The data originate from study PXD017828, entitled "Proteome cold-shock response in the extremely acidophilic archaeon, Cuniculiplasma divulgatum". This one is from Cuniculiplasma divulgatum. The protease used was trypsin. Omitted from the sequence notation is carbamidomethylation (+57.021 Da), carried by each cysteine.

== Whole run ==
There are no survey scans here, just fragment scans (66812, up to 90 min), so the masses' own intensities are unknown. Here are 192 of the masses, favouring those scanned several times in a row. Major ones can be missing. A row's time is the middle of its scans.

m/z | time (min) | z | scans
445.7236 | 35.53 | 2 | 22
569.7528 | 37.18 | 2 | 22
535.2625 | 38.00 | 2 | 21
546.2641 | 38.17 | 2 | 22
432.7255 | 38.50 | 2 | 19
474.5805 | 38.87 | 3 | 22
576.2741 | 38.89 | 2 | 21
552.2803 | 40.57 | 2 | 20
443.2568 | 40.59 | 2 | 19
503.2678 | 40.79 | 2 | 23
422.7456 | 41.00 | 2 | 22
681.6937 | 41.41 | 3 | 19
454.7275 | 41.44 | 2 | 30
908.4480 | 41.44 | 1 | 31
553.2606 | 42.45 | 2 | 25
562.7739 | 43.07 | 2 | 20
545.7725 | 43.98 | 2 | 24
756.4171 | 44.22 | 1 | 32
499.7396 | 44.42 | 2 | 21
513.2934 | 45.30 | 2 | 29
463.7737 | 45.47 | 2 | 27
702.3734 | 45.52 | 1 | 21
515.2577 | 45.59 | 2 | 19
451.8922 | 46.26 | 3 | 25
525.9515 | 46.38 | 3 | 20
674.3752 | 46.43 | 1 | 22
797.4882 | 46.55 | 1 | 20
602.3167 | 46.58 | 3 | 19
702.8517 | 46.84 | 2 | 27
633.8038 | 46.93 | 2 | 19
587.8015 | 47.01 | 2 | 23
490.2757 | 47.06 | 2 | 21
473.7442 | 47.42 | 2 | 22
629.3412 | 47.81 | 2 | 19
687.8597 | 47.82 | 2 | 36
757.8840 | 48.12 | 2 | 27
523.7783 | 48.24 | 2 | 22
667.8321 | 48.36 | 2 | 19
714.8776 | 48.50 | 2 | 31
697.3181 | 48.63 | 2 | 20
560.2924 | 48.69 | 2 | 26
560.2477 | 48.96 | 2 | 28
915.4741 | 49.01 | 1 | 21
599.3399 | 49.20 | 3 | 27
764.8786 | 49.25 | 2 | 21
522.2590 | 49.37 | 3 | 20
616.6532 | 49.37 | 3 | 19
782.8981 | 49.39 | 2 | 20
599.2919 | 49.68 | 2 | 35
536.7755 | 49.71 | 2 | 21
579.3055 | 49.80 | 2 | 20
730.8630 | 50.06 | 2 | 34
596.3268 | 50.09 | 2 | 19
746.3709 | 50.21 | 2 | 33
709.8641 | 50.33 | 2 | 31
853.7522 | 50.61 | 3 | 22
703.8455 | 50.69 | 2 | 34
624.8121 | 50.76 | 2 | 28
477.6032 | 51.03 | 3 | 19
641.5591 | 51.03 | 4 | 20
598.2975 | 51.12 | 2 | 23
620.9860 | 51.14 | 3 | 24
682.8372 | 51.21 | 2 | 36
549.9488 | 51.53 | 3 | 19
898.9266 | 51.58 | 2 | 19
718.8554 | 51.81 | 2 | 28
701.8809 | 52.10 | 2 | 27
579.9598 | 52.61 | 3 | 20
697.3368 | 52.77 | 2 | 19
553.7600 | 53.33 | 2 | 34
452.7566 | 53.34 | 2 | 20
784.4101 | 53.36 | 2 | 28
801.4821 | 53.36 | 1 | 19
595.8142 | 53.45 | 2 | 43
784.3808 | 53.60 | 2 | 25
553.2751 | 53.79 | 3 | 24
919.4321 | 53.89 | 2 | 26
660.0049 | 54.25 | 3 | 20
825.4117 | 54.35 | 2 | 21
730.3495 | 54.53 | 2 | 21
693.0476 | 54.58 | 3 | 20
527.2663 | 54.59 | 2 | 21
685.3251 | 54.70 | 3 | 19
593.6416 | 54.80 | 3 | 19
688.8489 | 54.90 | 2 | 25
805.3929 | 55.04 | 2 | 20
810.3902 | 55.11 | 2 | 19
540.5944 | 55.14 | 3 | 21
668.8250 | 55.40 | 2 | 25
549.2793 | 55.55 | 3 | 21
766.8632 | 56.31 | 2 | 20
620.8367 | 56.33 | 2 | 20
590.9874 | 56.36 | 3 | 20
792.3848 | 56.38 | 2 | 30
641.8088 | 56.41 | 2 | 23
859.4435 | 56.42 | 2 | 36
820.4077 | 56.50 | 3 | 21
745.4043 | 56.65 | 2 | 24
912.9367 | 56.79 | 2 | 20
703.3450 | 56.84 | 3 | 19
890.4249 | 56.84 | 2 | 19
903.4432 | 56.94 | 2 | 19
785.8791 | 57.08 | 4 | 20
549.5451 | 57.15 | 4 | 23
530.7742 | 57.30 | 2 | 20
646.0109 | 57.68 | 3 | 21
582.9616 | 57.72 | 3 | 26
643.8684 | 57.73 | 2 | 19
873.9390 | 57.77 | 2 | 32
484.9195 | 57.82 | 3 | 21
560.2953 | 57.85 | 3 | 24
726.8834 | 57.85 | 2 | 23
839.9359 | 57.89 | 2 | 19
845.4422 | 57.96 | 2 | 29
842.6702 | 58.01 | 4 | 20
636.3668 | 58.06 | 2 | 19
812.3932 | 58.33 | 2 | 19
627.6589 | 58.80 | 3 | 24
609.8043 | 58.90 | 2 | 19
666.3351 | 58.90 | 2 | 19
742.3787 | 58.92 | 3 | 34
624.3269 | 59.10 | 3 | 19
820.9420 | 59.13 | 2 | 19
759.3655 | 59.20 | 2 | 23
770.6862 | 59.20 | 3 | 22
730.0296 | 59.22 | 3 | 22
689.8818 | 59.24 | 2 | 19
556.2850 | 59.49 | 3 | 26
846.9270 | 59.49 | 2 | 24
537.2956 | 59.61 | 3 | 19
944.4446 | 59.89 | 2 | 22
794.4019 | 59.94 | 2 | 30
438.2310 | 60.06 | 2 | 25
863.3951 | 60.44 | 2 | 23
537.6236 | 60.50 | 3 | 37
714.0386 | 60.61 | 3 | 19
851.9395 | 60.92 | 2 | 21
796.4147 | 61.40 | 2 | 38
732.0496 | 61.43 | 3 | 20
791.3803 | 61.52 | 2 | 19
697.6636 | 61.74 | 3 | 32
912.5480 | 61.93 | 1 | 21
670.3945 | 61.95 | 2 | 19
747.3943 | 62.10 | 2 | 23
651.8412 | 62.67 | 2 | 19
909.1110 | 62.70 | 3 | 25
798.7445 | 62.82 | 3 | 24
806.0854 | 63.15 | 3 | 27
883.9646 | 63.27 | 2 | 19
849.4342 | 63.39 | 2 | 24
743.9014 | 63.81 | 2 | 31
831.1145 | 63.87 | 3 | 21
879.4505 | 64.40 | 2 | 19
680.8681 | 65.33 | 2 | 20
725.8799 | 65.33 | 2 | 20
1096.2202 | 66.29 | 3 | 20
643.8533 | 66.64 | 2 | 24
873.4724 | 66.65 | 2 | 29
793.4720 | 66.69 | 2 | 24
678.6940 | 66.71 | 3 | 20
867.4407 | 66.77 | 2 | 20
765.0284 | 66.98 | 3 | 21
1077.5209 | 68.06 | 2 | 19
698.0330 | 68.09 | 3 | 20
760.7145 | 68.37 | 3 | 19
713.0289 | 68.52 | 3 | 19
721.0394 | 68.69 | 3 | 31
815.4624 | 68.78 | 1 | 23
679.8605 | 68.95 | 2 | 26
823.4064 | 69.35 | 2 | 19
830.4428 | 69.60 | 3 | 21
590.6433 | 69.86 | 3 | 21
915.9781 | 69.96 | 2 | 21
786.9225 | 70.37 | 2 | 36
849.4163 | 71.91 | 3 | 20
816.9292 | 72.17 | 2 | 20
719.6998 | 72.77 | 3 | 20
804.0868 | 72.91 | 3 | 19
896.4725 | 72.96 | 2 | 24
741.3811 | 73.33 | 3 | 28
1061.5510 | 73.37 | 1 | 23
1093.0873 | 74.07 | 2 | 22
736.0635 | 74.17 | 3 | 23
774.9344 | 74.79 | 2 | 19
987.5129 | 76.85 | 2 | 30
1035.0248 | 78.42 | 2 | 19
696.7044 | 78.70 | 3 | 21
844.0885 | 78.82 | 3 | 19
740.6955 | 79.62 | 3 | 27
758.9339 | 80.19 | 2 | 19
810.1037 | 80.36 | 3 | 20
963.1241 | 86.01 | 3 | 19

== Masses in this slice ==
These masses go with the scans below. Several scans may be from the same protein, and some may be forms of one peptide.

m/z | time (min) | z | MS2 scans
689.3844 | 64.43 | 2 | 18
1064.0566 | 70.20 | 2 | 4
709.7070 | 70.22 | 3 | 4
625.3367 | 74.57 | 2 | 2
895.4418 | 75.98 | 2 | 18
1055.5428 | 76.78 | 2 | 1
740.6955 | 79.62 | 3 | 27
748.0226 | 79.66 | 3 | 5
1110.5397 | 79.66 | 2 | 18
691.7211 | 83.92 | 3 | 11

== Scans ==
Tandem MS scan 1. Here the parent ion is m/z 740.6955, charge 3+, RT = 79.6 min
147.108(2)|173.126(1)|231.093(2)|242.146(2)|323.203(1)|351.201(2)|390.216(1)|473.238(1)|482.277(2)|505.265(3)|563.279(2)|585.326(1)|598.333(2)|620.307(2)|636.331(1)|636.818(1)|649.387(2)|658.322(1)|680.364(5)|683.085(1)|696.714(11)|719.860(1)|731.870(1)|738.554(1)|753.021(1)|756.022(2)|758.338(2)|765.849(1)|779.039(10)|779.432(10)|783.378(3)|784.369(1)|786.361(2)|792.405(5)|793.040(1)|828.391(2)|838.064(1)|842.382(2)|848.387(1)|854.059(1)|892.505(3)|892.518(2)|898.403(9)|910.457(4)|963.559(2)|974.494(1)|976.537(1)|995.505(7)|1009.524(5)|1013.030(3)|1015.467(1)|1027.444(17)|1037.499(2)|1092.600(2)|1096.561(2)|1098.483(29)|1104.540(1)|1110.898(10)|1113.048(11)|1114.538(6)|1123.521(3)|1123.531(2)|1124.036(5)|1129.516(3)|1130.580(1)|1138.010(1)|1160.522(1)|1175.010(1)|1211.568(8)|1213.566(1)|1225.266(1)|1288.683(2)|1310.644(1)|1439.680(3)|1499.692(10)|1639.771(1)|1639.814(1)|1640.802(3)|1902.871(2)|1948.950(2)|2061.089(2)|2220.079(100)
Annotated peaks:
* 620.307 = y5
* 783.378 = y6
* 898.403 = y7
* 1027.444 = y8
* 1098.483 = y9
* 1211.568 = y10
* 1310.644 = y11
* 1439.680 = y12
* 1639.814 = y14
* 995.505 = y18 2+
* 910.457 = b9
* 1009.524 = b10
* 1037.499 = y19-NH3 2+
* 563.279 = b6-H2O
* 2220.079 = prec
Rank 1: ETPGPVSIEVIAEDYDNMLK (99%)

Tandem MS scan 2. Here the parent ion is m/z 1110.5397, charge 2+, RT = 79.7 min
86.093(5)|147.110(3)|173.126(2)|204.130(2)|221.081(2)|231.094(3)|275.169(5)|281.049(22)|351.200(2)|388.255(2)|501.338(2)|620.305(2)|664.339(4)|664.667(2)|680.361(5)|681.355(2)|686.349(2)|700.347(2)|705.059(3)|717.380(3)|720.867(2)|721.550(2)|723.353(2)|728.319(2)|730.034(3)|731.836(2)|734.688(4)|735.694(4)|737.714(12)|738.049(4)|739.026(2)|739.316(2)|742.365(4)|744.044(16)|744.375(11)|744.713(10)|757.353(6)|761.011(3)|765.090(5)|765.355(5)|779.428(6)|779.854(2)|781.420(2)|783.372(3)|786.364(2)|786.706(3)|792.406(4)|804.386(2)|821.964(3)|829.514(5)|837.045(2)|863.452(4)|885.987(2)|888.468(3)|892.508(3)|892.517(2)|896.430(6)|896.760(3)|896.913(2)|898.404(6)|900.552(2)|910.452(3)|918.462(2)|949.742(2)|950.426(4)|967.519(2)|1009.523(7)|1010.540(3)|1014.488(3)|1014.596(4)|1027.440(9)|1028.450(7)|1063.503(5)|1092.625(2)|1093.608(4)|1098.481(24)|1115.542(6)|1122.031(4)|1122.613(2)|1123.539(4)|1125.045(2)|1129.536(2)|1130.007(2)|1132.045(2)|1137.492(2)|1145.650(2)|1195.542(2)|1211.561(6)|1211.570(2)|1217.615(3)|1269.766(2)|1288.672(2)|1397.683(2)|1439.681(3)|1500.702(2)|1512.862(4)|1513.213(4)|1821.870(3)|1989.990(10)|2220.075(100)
Same neutral mass as scan 1, at another charge and at about the same time. Recurring here: scan 1's b10, y5, y6, y7, y8, y9, y10 and y12.
Annotated peaks:
* 620.305 = y5
* 783.372 = y6
* 898.404 = y7
* 1027.440 = y8
* 1098.481 = y9
* 1211.561 = y10
* 1439.681 = y12
* 918.462 = y16 2+
* 1989.990 = y18
* 231.094 = b2
* 781.420 = b8
* 910.452 = b9
* 1009.523 = b10
* 1122.613 = b11
* 765.355 = y6-H2O
* 2220.075 = prec
* 1028.450 = y8 isotope
Rank 1: ETPGPVSIEVIAEDYDNMLK (99%)

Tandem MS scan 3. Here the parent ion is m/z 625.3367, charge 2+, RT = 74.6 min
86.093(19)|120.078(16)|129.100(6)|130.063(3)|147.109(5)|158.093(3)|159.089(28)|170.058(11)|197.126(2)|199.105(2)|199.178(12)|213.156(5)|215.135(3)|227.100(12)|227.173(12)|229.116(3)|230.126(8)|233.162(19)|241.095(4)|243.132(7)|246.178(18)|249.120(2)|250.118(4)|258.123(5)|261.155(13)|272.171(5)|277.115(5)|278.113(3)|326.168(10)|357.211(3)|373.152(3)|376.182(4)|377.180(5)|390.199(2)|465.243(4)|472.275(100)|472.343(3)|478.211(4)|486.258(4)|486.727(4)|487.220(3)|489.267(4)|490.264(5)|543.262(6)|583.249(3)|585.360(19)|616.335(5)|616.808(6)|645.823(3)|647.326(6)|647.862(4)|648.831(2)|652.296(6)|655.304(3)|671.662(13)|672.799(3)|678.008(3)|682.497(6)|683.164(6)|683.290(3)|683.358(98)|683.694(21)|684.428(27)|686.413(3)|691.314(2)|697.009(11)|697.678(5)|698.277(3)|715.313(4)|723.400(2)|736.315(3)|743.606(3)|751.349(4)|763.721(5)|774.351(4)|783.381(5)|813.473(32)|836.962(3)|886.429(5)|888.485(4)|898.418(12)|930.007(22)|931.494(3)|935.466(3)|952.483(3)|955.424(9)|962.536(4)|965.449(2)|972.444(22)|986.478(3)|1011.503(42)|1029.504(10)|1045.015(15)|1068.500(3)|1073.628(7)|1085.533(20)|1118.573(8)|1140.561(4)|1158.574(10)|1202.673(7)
Annotated peaks:
* 261.155 = b2
* 489.267 = b4
* 888.485 = b8
* 1118.573 = b10
* 243.132 = y2-H2O
* 233.162 = a2
* 616.335 = prec-H2O 2+
* 120.078 = F immonium
Rank 1: LFLDTANLTEI (25%)

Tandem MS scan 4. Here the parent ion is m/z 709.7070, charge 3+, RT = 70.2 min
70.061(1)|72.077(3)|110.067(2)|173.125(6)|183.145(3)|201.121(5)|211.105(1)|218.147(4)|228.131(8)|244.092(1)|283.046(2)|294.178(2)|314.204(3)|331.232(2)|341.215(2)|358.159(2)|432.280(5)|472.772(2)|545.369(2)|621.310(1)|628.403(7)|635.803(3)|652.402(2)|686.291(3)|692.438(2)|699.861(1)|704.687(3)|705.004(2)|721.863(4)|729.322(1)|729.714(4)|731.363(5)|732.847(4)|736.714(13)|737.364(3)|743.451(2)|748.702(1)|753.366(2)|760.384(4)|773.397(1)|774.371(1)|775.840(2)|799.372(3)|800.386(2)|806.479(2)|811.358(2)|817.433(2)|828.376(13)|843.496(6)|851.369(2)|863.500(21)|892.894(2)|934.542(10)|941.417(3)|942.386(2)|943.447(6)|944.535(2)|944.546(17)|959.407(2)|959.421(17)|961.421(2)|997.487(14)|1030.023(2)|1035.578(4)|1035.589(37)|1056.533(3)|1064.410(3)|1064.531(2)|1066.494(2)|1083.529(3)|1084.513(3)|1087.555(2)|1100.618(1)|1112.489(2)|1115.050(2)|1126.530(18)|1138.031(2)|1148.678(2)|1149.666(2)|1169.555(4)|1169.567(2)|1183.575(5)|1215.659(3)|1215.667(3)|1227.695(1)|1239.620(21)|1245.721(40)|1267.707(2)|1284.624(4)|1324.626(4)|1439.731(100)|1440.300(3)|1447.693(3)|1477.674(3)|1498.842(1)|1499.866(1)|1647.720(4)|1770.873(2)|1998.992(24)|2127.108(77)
Annotated peaks:
* 218.147 = y2
* 331.232 = y3
* 628.403 = y6
* 843.496 = y8
* 944.546 = y9
* 472.772 = y9 2+
* 1100.618 = y11
* 1215.659 = y12
* 1498.842 = y15
* 686.291 = b6
* 799.372 = b7
* 1084.513 = b10
* 1183.575 = b11
* 1284.624 = b12
* 201.121 = y2-NH3
* 314.204 = y3-NH3
* 1066.494 = b10-H2O
* 2127.108 = prec
Rank 1: QANEWGLLDGVTTNPSLIAK (90%)

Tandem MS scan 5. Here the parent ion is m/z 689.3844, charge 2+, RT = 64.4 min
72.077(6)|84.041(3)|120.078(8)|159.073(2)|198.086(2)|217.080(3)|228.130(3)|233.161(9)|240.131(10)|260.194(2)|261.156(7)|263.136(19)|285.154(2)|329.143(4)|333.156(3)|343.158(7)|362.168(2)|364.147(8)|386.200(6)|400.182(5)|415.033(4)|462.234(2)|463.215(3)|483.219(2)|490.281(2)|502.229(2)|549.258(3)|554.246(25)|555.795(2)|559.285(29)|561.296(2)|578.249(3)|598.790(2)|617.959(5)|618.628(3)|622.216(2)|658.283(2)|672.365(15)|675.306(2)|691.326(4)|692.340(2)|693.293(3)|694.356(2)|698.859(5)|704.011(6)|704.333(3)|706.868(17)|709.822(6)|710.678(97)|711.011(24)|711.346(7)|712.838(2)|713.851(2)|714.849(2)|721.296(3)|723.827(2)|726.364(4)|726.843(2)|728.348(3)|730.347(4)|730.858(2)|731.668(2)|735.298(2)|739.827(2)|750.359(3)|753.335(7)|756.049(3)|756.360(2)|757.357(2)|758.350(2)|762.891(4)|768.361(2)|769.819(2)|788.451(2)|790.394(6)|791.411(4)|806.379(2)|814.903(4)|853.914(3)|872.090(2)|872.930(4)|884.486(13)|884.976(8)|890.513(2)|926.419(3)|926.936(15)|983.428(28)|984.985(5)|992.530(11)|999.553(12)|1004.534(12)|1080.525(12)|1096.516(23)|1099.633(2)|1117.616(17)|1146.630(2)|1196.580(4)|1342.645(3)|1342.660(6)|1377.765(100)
Annotated peaks:
* 260.194 = y2
* 490.281 = y4
* 788.451 = y7
* 1004.534 = y9
* 1117.616 = y10
* 261.156 = b2
* 233.161 = a2
* 120.078 = F immonium
Rank 1: LFLDTANLTEIK (90%)

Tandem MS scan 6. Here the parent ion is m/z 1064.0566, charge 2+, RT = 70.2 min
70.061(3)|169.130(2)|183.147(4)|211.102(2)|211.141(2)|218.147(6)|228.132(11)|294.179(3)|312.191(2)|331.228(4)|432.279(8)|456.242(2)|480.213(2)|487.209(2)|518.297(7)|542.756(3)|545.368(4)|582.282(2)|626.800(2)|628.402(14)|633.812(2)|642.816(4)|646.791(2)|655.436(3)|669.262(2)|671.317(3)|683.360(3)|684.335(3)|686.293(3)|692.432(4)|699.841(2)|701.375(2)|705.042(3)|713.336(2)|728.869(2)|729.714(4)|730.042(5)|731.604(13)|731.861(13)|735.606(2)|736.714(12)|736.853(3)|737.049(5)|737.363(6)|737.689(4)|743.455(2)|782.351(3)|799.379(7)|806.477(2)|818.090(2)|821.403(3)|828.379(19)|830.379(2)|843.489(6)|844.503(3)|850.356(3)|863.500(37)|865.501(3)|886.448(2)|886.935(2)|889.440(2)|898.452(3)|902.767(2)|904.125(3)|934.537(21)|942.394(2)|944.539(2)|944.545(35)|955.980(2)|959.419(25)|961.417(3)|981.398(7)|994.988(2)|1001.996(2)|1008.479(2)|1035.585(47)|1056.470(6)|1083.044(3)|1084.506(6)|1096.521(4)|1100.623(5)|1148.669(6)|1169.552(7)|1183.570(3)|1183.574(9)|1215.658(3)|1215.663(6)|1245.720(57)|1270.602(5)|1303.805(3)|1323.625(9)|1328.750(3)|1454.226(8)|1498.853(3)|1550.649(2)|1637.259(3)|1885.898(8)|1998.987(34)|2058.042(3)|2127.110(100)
The same neutral mass as scan 4, in a different charge state and at about the same time. The peaks in common include that scan's y2, y3, y6, y8, y9, y11, y12 and y15.
Annotated peaks:
* 218.147 = y2
* 331.228 = y3
* 628.402 = y6
* 843.489 = y8
* 944.539 = y9
* 1100.623 = y11
* 1215.658 = y12
* 1328.750 = y13
* 1498.853 = y15
* 686.293 = b6
* 799.379 = b7
* 1084.506 = b10
* 1183.574 = b11
* 955.980 = y18-NH3 2+
* 669.262 = b6-NH3
* 782.351 = b7-NH3
* 2127.110 = prec
Rank 1: QANEWGLLDGVTTNPSLIAK (90%)

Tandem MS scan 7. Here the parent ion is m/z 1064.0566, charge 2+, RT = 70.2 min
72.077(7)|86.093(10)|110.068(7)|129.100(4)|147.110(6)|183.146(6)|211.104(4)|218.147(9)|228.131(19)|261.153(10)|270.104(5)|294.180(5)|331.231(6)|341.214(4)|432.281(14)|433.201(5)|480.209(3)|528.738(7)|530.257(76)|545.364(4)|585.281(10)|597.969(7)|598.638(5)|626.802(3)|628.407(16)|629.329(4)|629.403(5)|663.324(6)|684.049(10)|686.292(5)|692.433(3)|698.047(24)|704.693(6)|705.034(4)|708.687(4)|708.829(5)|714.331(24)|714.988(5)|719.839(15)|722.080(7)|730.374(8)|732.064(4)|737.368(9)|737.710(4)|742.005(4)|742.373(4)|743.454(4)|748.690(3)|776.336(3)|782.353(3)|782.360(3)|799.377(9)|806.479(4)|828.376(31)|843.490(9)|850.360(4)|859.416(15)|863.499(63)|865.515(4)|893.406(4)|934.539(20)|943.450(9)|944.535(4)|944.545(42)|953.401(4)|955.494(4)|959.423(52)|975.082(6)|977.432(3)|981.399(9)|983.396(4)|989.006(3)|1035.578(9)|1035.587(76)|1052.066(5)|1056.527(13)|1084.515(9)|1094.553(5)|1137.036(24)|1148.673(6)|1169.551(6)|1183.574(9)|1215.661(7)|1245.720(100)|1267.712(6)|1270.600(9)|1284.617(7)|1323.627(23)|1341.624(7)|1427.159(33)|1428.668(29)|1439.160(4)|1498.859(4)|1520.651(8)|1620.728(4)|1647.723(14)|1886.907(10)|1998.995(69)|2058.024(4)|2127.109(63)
Same precursor as scan 6 and at about the same time. The peaks in common include scan 6's b11, y2, y3, y6, y8, y9, y12 and y15.
Annotated peaks:
* 147.110 = y1
* 218.147 = y2
* 331.231 = y3
* 628.407 = y6
* 843.490 = y8
* 944.545 = y9
* 1215.661 = y12
* 1498.859 = y15
* 686.292 = b6
* 799.377 = b7
* 1084.515 = b10
* 1183.574 = b11
* 1284.617 = b12
* 955.494 = y18-H2O 2+
* 782.353 = b7-NH3
* 2127.109 = prec
Rank 1: QANEWGLLDGVTTNPSLIAK (85%)

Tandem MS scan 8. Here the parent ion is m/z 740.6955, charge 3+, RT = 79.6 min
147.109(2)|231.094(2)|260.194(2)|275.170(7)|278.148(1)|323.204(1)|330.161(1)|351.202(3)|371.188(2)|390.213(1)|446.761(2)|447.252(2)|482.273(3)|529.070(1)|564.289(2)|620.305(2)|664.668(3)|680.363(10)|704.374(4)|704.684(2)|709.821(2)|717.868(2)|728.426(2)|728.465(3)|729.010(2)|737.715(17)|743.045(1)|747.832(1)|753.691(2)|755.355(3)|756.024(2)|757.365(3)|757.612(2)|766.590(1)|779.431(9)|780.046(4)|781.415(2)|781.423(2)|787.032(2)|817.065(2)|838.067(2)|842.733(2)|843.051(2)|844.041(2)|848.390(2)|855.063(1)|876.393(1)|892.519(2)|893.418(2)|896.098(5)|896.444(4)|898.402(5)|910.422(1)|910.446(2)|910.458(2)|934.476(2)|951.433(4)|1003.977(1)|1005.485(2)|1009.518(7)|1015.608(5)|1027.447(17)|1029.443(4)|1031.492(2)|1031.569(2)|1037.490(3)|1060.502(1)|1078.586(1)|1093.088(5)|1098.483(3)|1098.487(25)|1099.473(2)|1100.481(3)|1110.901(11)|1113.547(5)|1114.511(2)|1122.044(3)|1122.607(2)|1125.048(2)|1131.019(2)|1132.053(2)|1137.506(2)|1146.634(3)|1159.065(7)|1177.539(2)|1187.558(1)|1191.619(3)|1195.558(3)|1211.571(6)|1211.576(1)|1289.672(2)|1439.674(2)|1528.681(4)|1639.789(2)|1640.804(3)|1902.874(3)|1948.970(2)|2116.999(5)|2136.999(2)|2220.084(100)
The same precursor as scan 1 and at about the same time. Shared peaks include scan 1's b10, y5, y7, y8, y9, y10, y12 and y14.
Annotated peaks:
* 260.194 = y2
* 620.305 = y5
* 898.402 = y7
* 1027.447 = y8
* 1098.483 = y9
* 1211.571 = y10
* 1439.674 = y12
* 1639.789 = y14
* 231.094 = b2
* 781.415 = b8
* 910.446 = b9
* 1009.518 = b10
* 1122.607 = b11
* 1037.490 = y19-NH3 2+
* 2220.084 = prec
* 1640.804 = y14 isotope
Rank 1: ETPGPVSIEVIAEDYDNMLK (90%)

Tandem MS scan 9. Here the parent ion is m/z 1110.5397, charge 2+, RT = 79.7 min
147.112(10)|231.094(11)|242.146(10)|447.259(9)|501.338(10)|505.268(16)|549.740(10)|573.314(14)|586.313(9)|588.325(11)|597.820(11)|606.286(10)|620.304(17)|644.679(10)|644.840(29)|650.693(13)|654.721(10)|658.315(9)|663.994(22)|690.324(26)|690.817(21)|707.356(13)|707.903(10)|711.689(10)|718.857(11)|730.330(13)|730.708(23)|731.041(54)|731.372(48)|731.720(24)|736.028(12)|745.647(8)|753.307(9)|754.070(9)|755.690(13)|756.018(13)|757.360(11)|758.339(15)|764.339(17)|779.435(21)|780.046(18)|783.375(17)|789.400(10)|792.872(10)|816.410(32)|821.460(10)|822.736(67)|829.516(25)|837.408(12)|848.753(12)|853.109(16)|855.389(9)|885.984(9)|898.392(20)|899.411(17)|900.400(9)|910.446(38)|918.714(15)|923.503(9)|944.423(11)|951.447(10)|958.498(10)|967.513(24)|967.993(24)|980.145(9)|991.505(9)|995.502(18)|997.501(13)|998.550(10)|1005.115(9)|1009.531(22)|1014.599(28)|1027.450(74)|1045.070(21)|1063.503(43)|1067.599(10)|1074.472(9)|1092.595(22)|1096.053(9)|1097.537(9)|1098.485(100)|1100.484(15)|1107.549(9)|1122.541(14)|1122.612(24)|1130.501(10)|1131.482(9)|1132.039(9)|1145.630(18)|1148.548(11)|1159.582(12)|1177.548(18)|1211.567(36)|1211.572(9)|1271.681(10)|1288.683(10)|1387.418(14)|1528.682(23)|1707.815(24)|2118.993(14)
The same precursor as scan 2 and at about the same time. Recurring here: scan 2's b10, b11, y5, y6, y7, y8, y9 and y10.
Annotated peaks:
* 147.112 = y1
* 620.304 = y5
* 783.375 = y6
* 898.392 = y7
* 1027.450 = y8
* 1098.485 = y9
* 1211.567 = y10
* 606.286 = y10 2+
* 995.502 = y18 2+
* 231.094 = b2
* 910.446 = b9
* 1009.531 = b10
* 1122.612 = b11
* 991.505 = b10-H2O
Rank 1: ETPGPVSIEVIAEDYDNMLK (90%)

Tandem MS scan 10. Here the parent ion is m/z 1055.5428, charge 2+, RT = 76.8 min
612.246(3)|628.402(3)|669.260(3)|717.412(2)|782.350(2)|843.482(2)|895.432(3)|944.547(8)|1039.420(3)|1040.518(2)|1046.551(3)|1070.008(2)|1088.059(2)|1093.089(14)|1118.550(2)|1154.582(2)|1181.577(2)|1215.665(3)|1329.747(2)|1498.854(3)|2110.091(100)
Relative to scan 6, the neutral mass is about 17.03 Da lighter. Shared peaks include scan 6's y6, y8, y9, y12 and y15. Moved by the same mass: that scan's b6 to 669.260, b7 to 782.350.
Annotated peaks:
* 628.402 = y6
* 843.482 = y8
* 944.547 = y9
* 1215.665 = y12
* 1498.854 = y15
* 612.246 = b5
* 669.260 = b6
* 782.350 = b7
* 895.432 = b8
* 1046.551 = prec-H2O 2+
* 2110.091 = prec
Rank 1: (pyro)-QANEWGLLDGVTTNPSLIAK (90%)

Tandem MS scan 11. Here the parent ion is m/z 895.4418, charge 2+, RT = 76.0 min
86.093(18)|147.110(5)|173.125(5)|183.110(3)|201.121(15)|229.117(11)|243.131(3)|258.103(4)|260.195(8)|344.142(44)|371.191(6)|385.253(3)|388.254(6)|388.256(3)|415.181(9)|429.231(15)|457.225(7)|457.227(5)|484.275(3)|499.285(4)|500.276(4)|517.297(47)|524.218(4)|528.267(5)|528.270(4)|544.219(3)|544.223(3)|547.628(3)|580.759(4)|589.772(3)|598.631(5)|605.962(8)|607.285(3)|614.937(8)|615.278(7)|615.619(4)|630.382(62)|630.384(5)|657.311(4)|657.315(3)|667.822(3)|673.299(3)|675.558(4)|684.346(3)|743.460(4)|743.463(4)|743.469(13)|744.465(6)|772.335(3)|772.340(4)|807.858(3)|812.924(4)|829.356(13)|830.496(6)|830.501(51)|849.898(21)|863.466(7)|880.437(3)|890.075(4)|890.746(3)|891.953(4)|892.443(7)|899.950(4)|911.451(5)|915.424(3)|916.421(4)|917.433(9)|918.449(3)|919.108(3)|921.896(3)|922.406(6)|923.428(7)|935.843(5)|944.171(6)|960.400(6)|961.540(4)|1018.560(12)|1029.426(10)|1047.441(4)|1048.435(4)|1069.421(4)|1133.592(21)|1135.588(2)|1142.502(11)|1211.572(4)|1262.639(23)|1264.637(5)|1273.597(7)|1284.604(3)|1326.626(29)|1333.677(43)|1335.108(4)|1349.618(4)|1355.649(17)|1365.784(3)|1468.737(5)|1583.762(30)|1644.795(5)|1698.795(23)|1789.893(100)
Annotated peaks:
* 147.110 = y1
* 260.195 = y2
* 388.256 = y3
* 517.297 = y4
* 630.382 = y5
* 743.463 = y6
* 830.496 = y7
* 961.540 = y8
* 1018.560 = y9
* 1133.592 = y10
* 1262.639 = y11
* 1333.677 = y12
* 229.117 = b2
* 344.142 = b3
* 457.227 = b4
* 528.267 = b5
* 657.311 = b6
* 772.335 = b7
* 829.356 = b8
* 960.400 = b9
* 1047.441 = b10
* 1273.597 = b12
* 499.285 = y4-H2O
* 500.276 = y4-NH3
* 1029.426 = b10-H2O
* 1142.502 = b11-H2O
* 201.121 = a2
* 429.231 = a4
* 1789.893 = prec
* 371.191 = internal IEQ
* 415.181 = internal DDIA
* 484.275 = internal LIEQ
* 1048.435 = b10 isotope
Rank 1: LDDIAEDGMSLIEQIK (99%)

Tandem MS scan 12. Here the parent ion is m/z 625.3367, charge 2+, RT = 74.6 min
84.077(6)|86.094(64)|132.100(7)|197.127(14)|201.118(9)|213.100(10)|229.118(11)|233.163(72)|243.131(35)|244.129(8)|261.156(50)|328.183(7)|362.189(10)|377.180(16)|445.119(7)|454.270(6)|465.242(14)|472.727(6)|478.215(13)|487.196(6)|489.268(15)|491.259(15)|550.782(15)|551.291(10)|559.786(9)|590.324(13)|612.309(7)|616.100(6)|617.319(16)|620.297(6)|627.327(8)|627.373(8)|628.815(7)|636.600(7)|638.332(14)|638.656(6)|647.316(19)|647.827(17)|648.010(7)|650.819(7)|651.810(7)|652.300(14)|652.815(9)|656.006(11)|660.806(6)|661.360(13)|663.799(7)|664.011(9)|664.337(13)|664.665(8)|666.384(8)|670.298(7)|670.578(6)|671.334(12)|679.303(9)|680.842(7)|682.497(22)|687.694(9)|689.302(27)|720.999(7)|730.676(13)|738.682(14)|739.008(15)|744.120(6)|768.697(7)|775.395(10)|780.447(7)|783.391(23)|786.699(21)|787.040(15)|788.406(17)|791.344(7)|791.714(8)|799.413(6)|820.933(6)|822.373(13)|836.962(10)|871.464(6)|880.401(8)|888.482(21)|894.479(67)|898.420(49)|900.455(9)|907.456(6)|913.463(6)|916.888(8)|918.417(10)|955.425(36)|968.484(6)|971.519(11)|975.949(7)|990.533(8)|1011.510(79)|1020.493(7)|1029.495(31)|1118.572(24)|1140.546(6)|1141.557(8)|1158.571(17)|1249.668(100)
Relative to scan 5, the neutral mass is about 128.10 Da lighter. Recurring here: that scan's b2. Shifted by that mass: that scan's y2 to 132.100 (y1 here), y4 to 362.189 (y3 here).
Annotated peaks:
* 132.100 = y1
* 362.189 = y3
* 261.156 = b2
* 489.268 = b4
* 590.324 = b5
* 661.360 = b6
* 775.395 = b7
* 888.482 = b8
* 1118.572 = b10
* 243.131 = y2-H2O
* 871.464 = b8-NH3
* 971.519 = b9-H2O
* 233.163 = a2
* 1249.668 = prec
* 86.094 = L/I immonium
Rank 1: LFLDTANLTEI (99%)

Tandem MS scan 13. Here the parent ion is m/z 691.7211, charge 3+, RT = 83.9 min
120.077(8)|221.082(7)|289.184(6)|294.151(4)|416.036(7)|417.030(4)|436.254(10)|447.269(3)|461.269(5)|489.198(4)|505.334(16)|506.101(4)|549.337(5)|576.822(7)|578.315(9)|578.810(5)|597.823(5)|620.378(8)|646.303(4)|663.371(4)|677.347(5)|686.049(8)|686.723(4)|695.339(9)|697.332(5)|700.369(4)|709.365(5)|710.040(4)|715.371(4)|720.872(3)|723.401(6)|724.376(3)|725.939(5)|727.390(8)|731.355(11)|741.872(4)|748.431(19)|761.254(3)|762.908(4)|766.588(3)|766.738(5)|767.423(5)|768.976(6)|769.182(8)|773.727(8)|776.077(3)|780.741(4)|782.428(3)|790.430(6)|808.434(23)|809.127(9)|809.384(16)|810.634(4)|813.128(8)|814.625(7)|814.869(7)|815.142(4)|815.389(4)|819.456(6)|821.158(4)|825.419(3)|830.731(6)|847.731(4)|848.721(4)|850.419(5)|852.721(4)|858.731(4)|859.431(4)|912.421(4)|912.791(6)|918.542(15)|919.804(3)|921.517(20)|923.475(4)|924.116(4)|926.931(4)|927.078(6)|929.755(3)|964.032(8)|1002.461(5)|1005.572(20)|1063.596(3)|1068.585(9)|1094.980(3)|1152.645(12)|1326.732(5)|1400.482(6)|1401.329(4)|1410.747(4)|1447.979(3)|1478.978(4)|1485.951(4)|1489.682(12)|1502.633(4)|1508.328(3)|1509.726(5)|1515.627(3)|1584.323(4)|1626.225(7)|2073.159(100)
Annotated peaks:
* 289.184 = y3
* 436.254 = y4
* 549.337 = y5
* 620.378 = y6
* 748.431 = y7
* 918.542 = y9
* 1005.572 = y10
* 1152.645 = y11
* 576.822 = y11 2+
* 294.151 = b3
* 695.339 = b7
* 808.434 = b8
* 921.517 = b9
* 461.269 = b9 2+
* 1068.585 = b10
* 578.315 = b11 2+
* 663.371 = b13 2+
* 727.390 = b14 2+
* 762.908 = b15 2+
* 819.456 = b16 2+
* 964.032 = b19 2+
* 677.347 = b7-H2O
* 790.430 = b8-H2O
* 597.823 = b12-H2O 2+
* 686.049 = prec-NH3 3+
* 2073.159 = prec
Rank 1: GVHVNSTLIFSGIQALFAAK (99%)

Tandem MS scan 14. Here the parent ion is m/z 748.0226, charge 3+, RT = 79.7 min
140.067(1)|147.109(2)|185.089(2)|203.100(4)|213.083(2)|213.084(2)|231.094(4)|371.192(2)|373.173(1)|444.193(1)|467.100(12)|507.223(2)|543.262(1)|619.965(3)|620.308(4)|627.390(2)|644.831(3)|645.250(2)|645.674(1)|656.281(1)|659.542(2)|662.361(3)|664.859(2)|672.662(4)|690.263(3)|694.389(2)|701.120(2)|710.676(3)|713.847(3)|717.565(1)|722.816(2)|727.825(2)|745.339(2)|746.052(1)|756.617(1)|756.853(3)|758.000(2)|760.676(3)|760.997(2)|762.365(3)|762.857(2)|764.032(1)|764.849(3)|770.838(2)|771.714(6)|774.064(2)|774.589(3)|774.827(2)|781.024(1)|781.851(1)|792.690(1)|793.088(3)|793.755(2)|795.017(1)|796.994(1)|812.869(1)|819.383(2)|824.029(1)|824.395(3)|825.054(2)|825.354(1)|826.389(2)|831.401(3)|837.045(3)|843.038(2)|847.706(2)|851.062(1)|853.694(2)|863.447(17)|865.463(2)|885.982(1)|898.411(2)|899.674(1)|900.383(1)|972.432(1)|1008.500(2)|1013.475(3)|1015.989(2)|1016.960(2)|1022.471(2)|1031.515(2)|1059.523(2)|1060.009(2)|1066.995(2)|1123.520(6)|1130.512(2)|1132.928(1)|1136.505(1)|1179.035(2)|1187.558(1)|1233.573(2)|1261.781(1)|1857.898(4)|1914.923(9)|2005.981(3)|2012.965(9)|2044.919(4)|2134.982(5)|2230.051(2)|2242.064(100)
Annotated peaks:
* 620.308 = y5
* 898.411 = y7
* 831.401 = y14 2+
* 1857.898 = y16
* 1914.923 = y17
* 231.094 = b2
* 722.816 = y12-NH3 2+
* 213.084 = b2-H2O
* 203.100 = a2
* 2242.064 = prec
Rank 1: ETPGPVSIEVIAEDYDNMLK with a sodium ion in place of a proton (+21.982 Da); the site is not settled (30%)

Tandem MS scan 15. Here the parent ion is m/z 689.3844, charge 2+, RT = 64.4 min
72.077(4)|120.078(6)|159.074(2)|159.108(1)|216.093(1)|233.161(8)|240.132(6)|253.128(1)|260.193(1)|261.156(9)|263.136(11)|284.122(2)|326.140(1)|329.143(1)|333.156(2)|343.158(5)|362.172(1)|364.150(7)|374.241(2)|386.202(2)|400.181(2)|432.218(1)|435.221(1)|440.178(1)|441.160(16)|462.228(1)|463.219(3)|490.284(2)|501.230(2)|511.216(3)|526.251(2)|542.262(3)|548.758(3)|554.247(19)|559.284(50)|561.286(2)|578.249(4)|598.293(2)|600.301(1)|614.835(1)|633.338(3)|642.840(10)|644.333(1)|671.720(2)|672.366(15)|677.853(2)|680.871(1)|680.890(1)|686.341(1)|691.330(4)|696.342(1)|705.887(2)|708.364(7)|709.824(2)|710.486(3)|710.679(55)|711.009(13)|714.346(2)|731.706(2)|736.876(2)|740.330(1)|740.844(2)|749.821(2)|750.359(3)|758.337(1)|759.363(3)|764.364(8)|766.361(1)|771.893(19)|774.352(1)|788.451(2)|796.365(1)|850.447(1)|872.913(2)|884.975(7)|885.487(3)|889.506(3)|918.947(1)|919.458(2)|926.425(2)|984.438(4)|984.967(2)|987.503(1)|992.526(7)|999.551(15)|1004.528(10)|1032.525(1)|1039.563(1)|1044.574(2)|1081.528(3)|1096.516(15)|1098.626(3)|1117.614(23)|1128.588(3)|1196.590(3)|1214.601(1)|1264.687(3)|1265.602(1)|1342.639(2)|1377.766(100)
Same precursor as scan 5 and at about the same time. Recurring here: scan 5's b2, y2, y4, y7, y9 and y10.
Annotated peaks:
* 260.193 = y2
* 490.284 = y4
* 788.451 = y7
* 889.506 = y8
* 1004.528 = y9
* 1117.614 = y10
* 1264.687 = y11
* 261.156 = b2
* 374.241 = b3
* 987.503 = y9-NH3
* 233.161 = a2
* 680.871 = prec-NH3 2+
* 1377.766 = prec
Rank 1: LFLDTANLTEIK (90%)

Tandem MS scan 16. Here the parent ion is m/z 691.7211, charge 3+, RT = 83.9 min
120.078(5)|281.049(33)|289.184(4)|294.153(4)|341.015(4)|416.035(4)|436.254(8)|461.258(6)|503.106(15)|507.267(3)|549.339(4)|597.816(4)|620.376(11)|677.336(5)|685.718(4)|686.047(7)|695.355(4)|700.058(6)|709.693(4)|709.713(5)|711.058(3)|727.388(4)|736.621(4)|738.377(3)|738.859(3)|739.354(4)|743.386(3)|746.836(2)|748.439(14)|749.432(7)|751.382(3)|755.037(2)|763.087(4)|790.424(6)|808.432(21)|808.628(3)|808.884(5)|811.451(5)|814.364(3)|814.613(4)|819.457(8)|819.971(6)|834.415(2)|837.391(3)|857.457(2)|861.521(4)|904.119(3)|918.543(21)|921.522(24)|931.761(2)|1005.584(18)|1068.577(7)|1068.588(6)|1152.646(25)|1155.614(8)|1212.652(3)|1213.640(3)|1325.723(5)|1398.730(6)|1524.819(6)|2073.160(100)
The same precursor as scan 13 and at about the same time. Shared peaks include scan 13's y3, y4, y5, y6, y7, y9, y10 and y11.
Annotated peaks:
* 289.184 = y3
* 436.254 = y4
* 549.339 = y5
* 620.376 = y6
* 748.439 = y7
* 861.521 = y8
* 918.543 = y9
* 1005.584 = y10
* 1152.646 = y11
* 294.153 = b3
* 507.267 = b5
* 695.355 = b7
* 808.432 = b8
* 921.522 = b9
* 461.258 = b9 2+
* 1068.588 = b10
* 1155.614 = b11
* 1212.652 = b12
* 1325.723 = b13
* 727.388 = b14 2+
* 1524.819 = b15
* 819.457 = b16 2+
* 677.336 = b7-H2O
* 790.424 = b8-H2O
* 597.816 = b12-H2O 2+
* 685.718 = prec-H2O 3+
* 686.047 = prec-NH3 3+
* 2073.160 = prec
* 120.078 = F immonium
Rank 1: GVHVNSTLIFSGIQALFAAK (99%)

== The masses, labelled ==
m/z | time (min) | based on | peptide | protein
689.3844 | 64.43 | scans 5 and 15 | LFLDTANLTEIK | Probable transaldolase (A0A1R4A6U0)
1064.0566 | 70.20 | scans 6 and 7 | QANEWGLLDGVTTNPSLIAK | Probable transaldolase (A0A1R4A6U0)
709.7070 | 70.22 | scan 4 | QANEWGLLDGVTTNPSLIAK | Probable transaldolase (A0A1R4A6U0)
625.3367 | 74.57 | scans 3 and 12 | LFLDTANLTEI | Probable transaldolase (A0A1R4A6U0)
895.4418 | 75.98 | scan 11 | LDDIAEDGMSLIEQIK | Probable transaldolase (A0A1R4A6U0)
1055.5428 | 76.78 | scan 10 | (pyro)-QANEWGLLDGVTTNPSLIAK | Probable transaldolase (A0A1R4A6U0)
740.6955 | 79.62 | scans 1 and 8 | ETPGPVSIEVIAEDYDNMLK | Probable transaldolase (A0A1R4A6U0)
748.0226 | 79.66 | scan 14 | ETPGPVSIEVIAEDYDNMLK plus a sodium ion in place of a proton (+21.982 Da), site not determined (only a guess) | Probable transaldolase (A0A1R4A6U0), if the peptide is right
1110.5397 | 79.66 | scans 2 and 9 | ETPGPVSIEVIAEDYDNMLK | Probable transaldolase (A0A1R4A6U0)
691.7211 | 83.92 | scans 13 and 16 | GVHVNSTLIFSGIQALFAAK | Probable transaldolase (A0A1R4A6U0)

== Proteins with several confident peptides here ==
- Scans 1, 2, 4, 5, 6, 7, 8, 9, 10, 11, 12, 13, 15 and 16: 6 peptides of Probable transaldolase (CPM_0838, A0A1R4A6U0). These scans cover residues 3-34, 52-71, 104-123 and 136-151 of its 223 residues. Scans 3 and 14 may belong here too.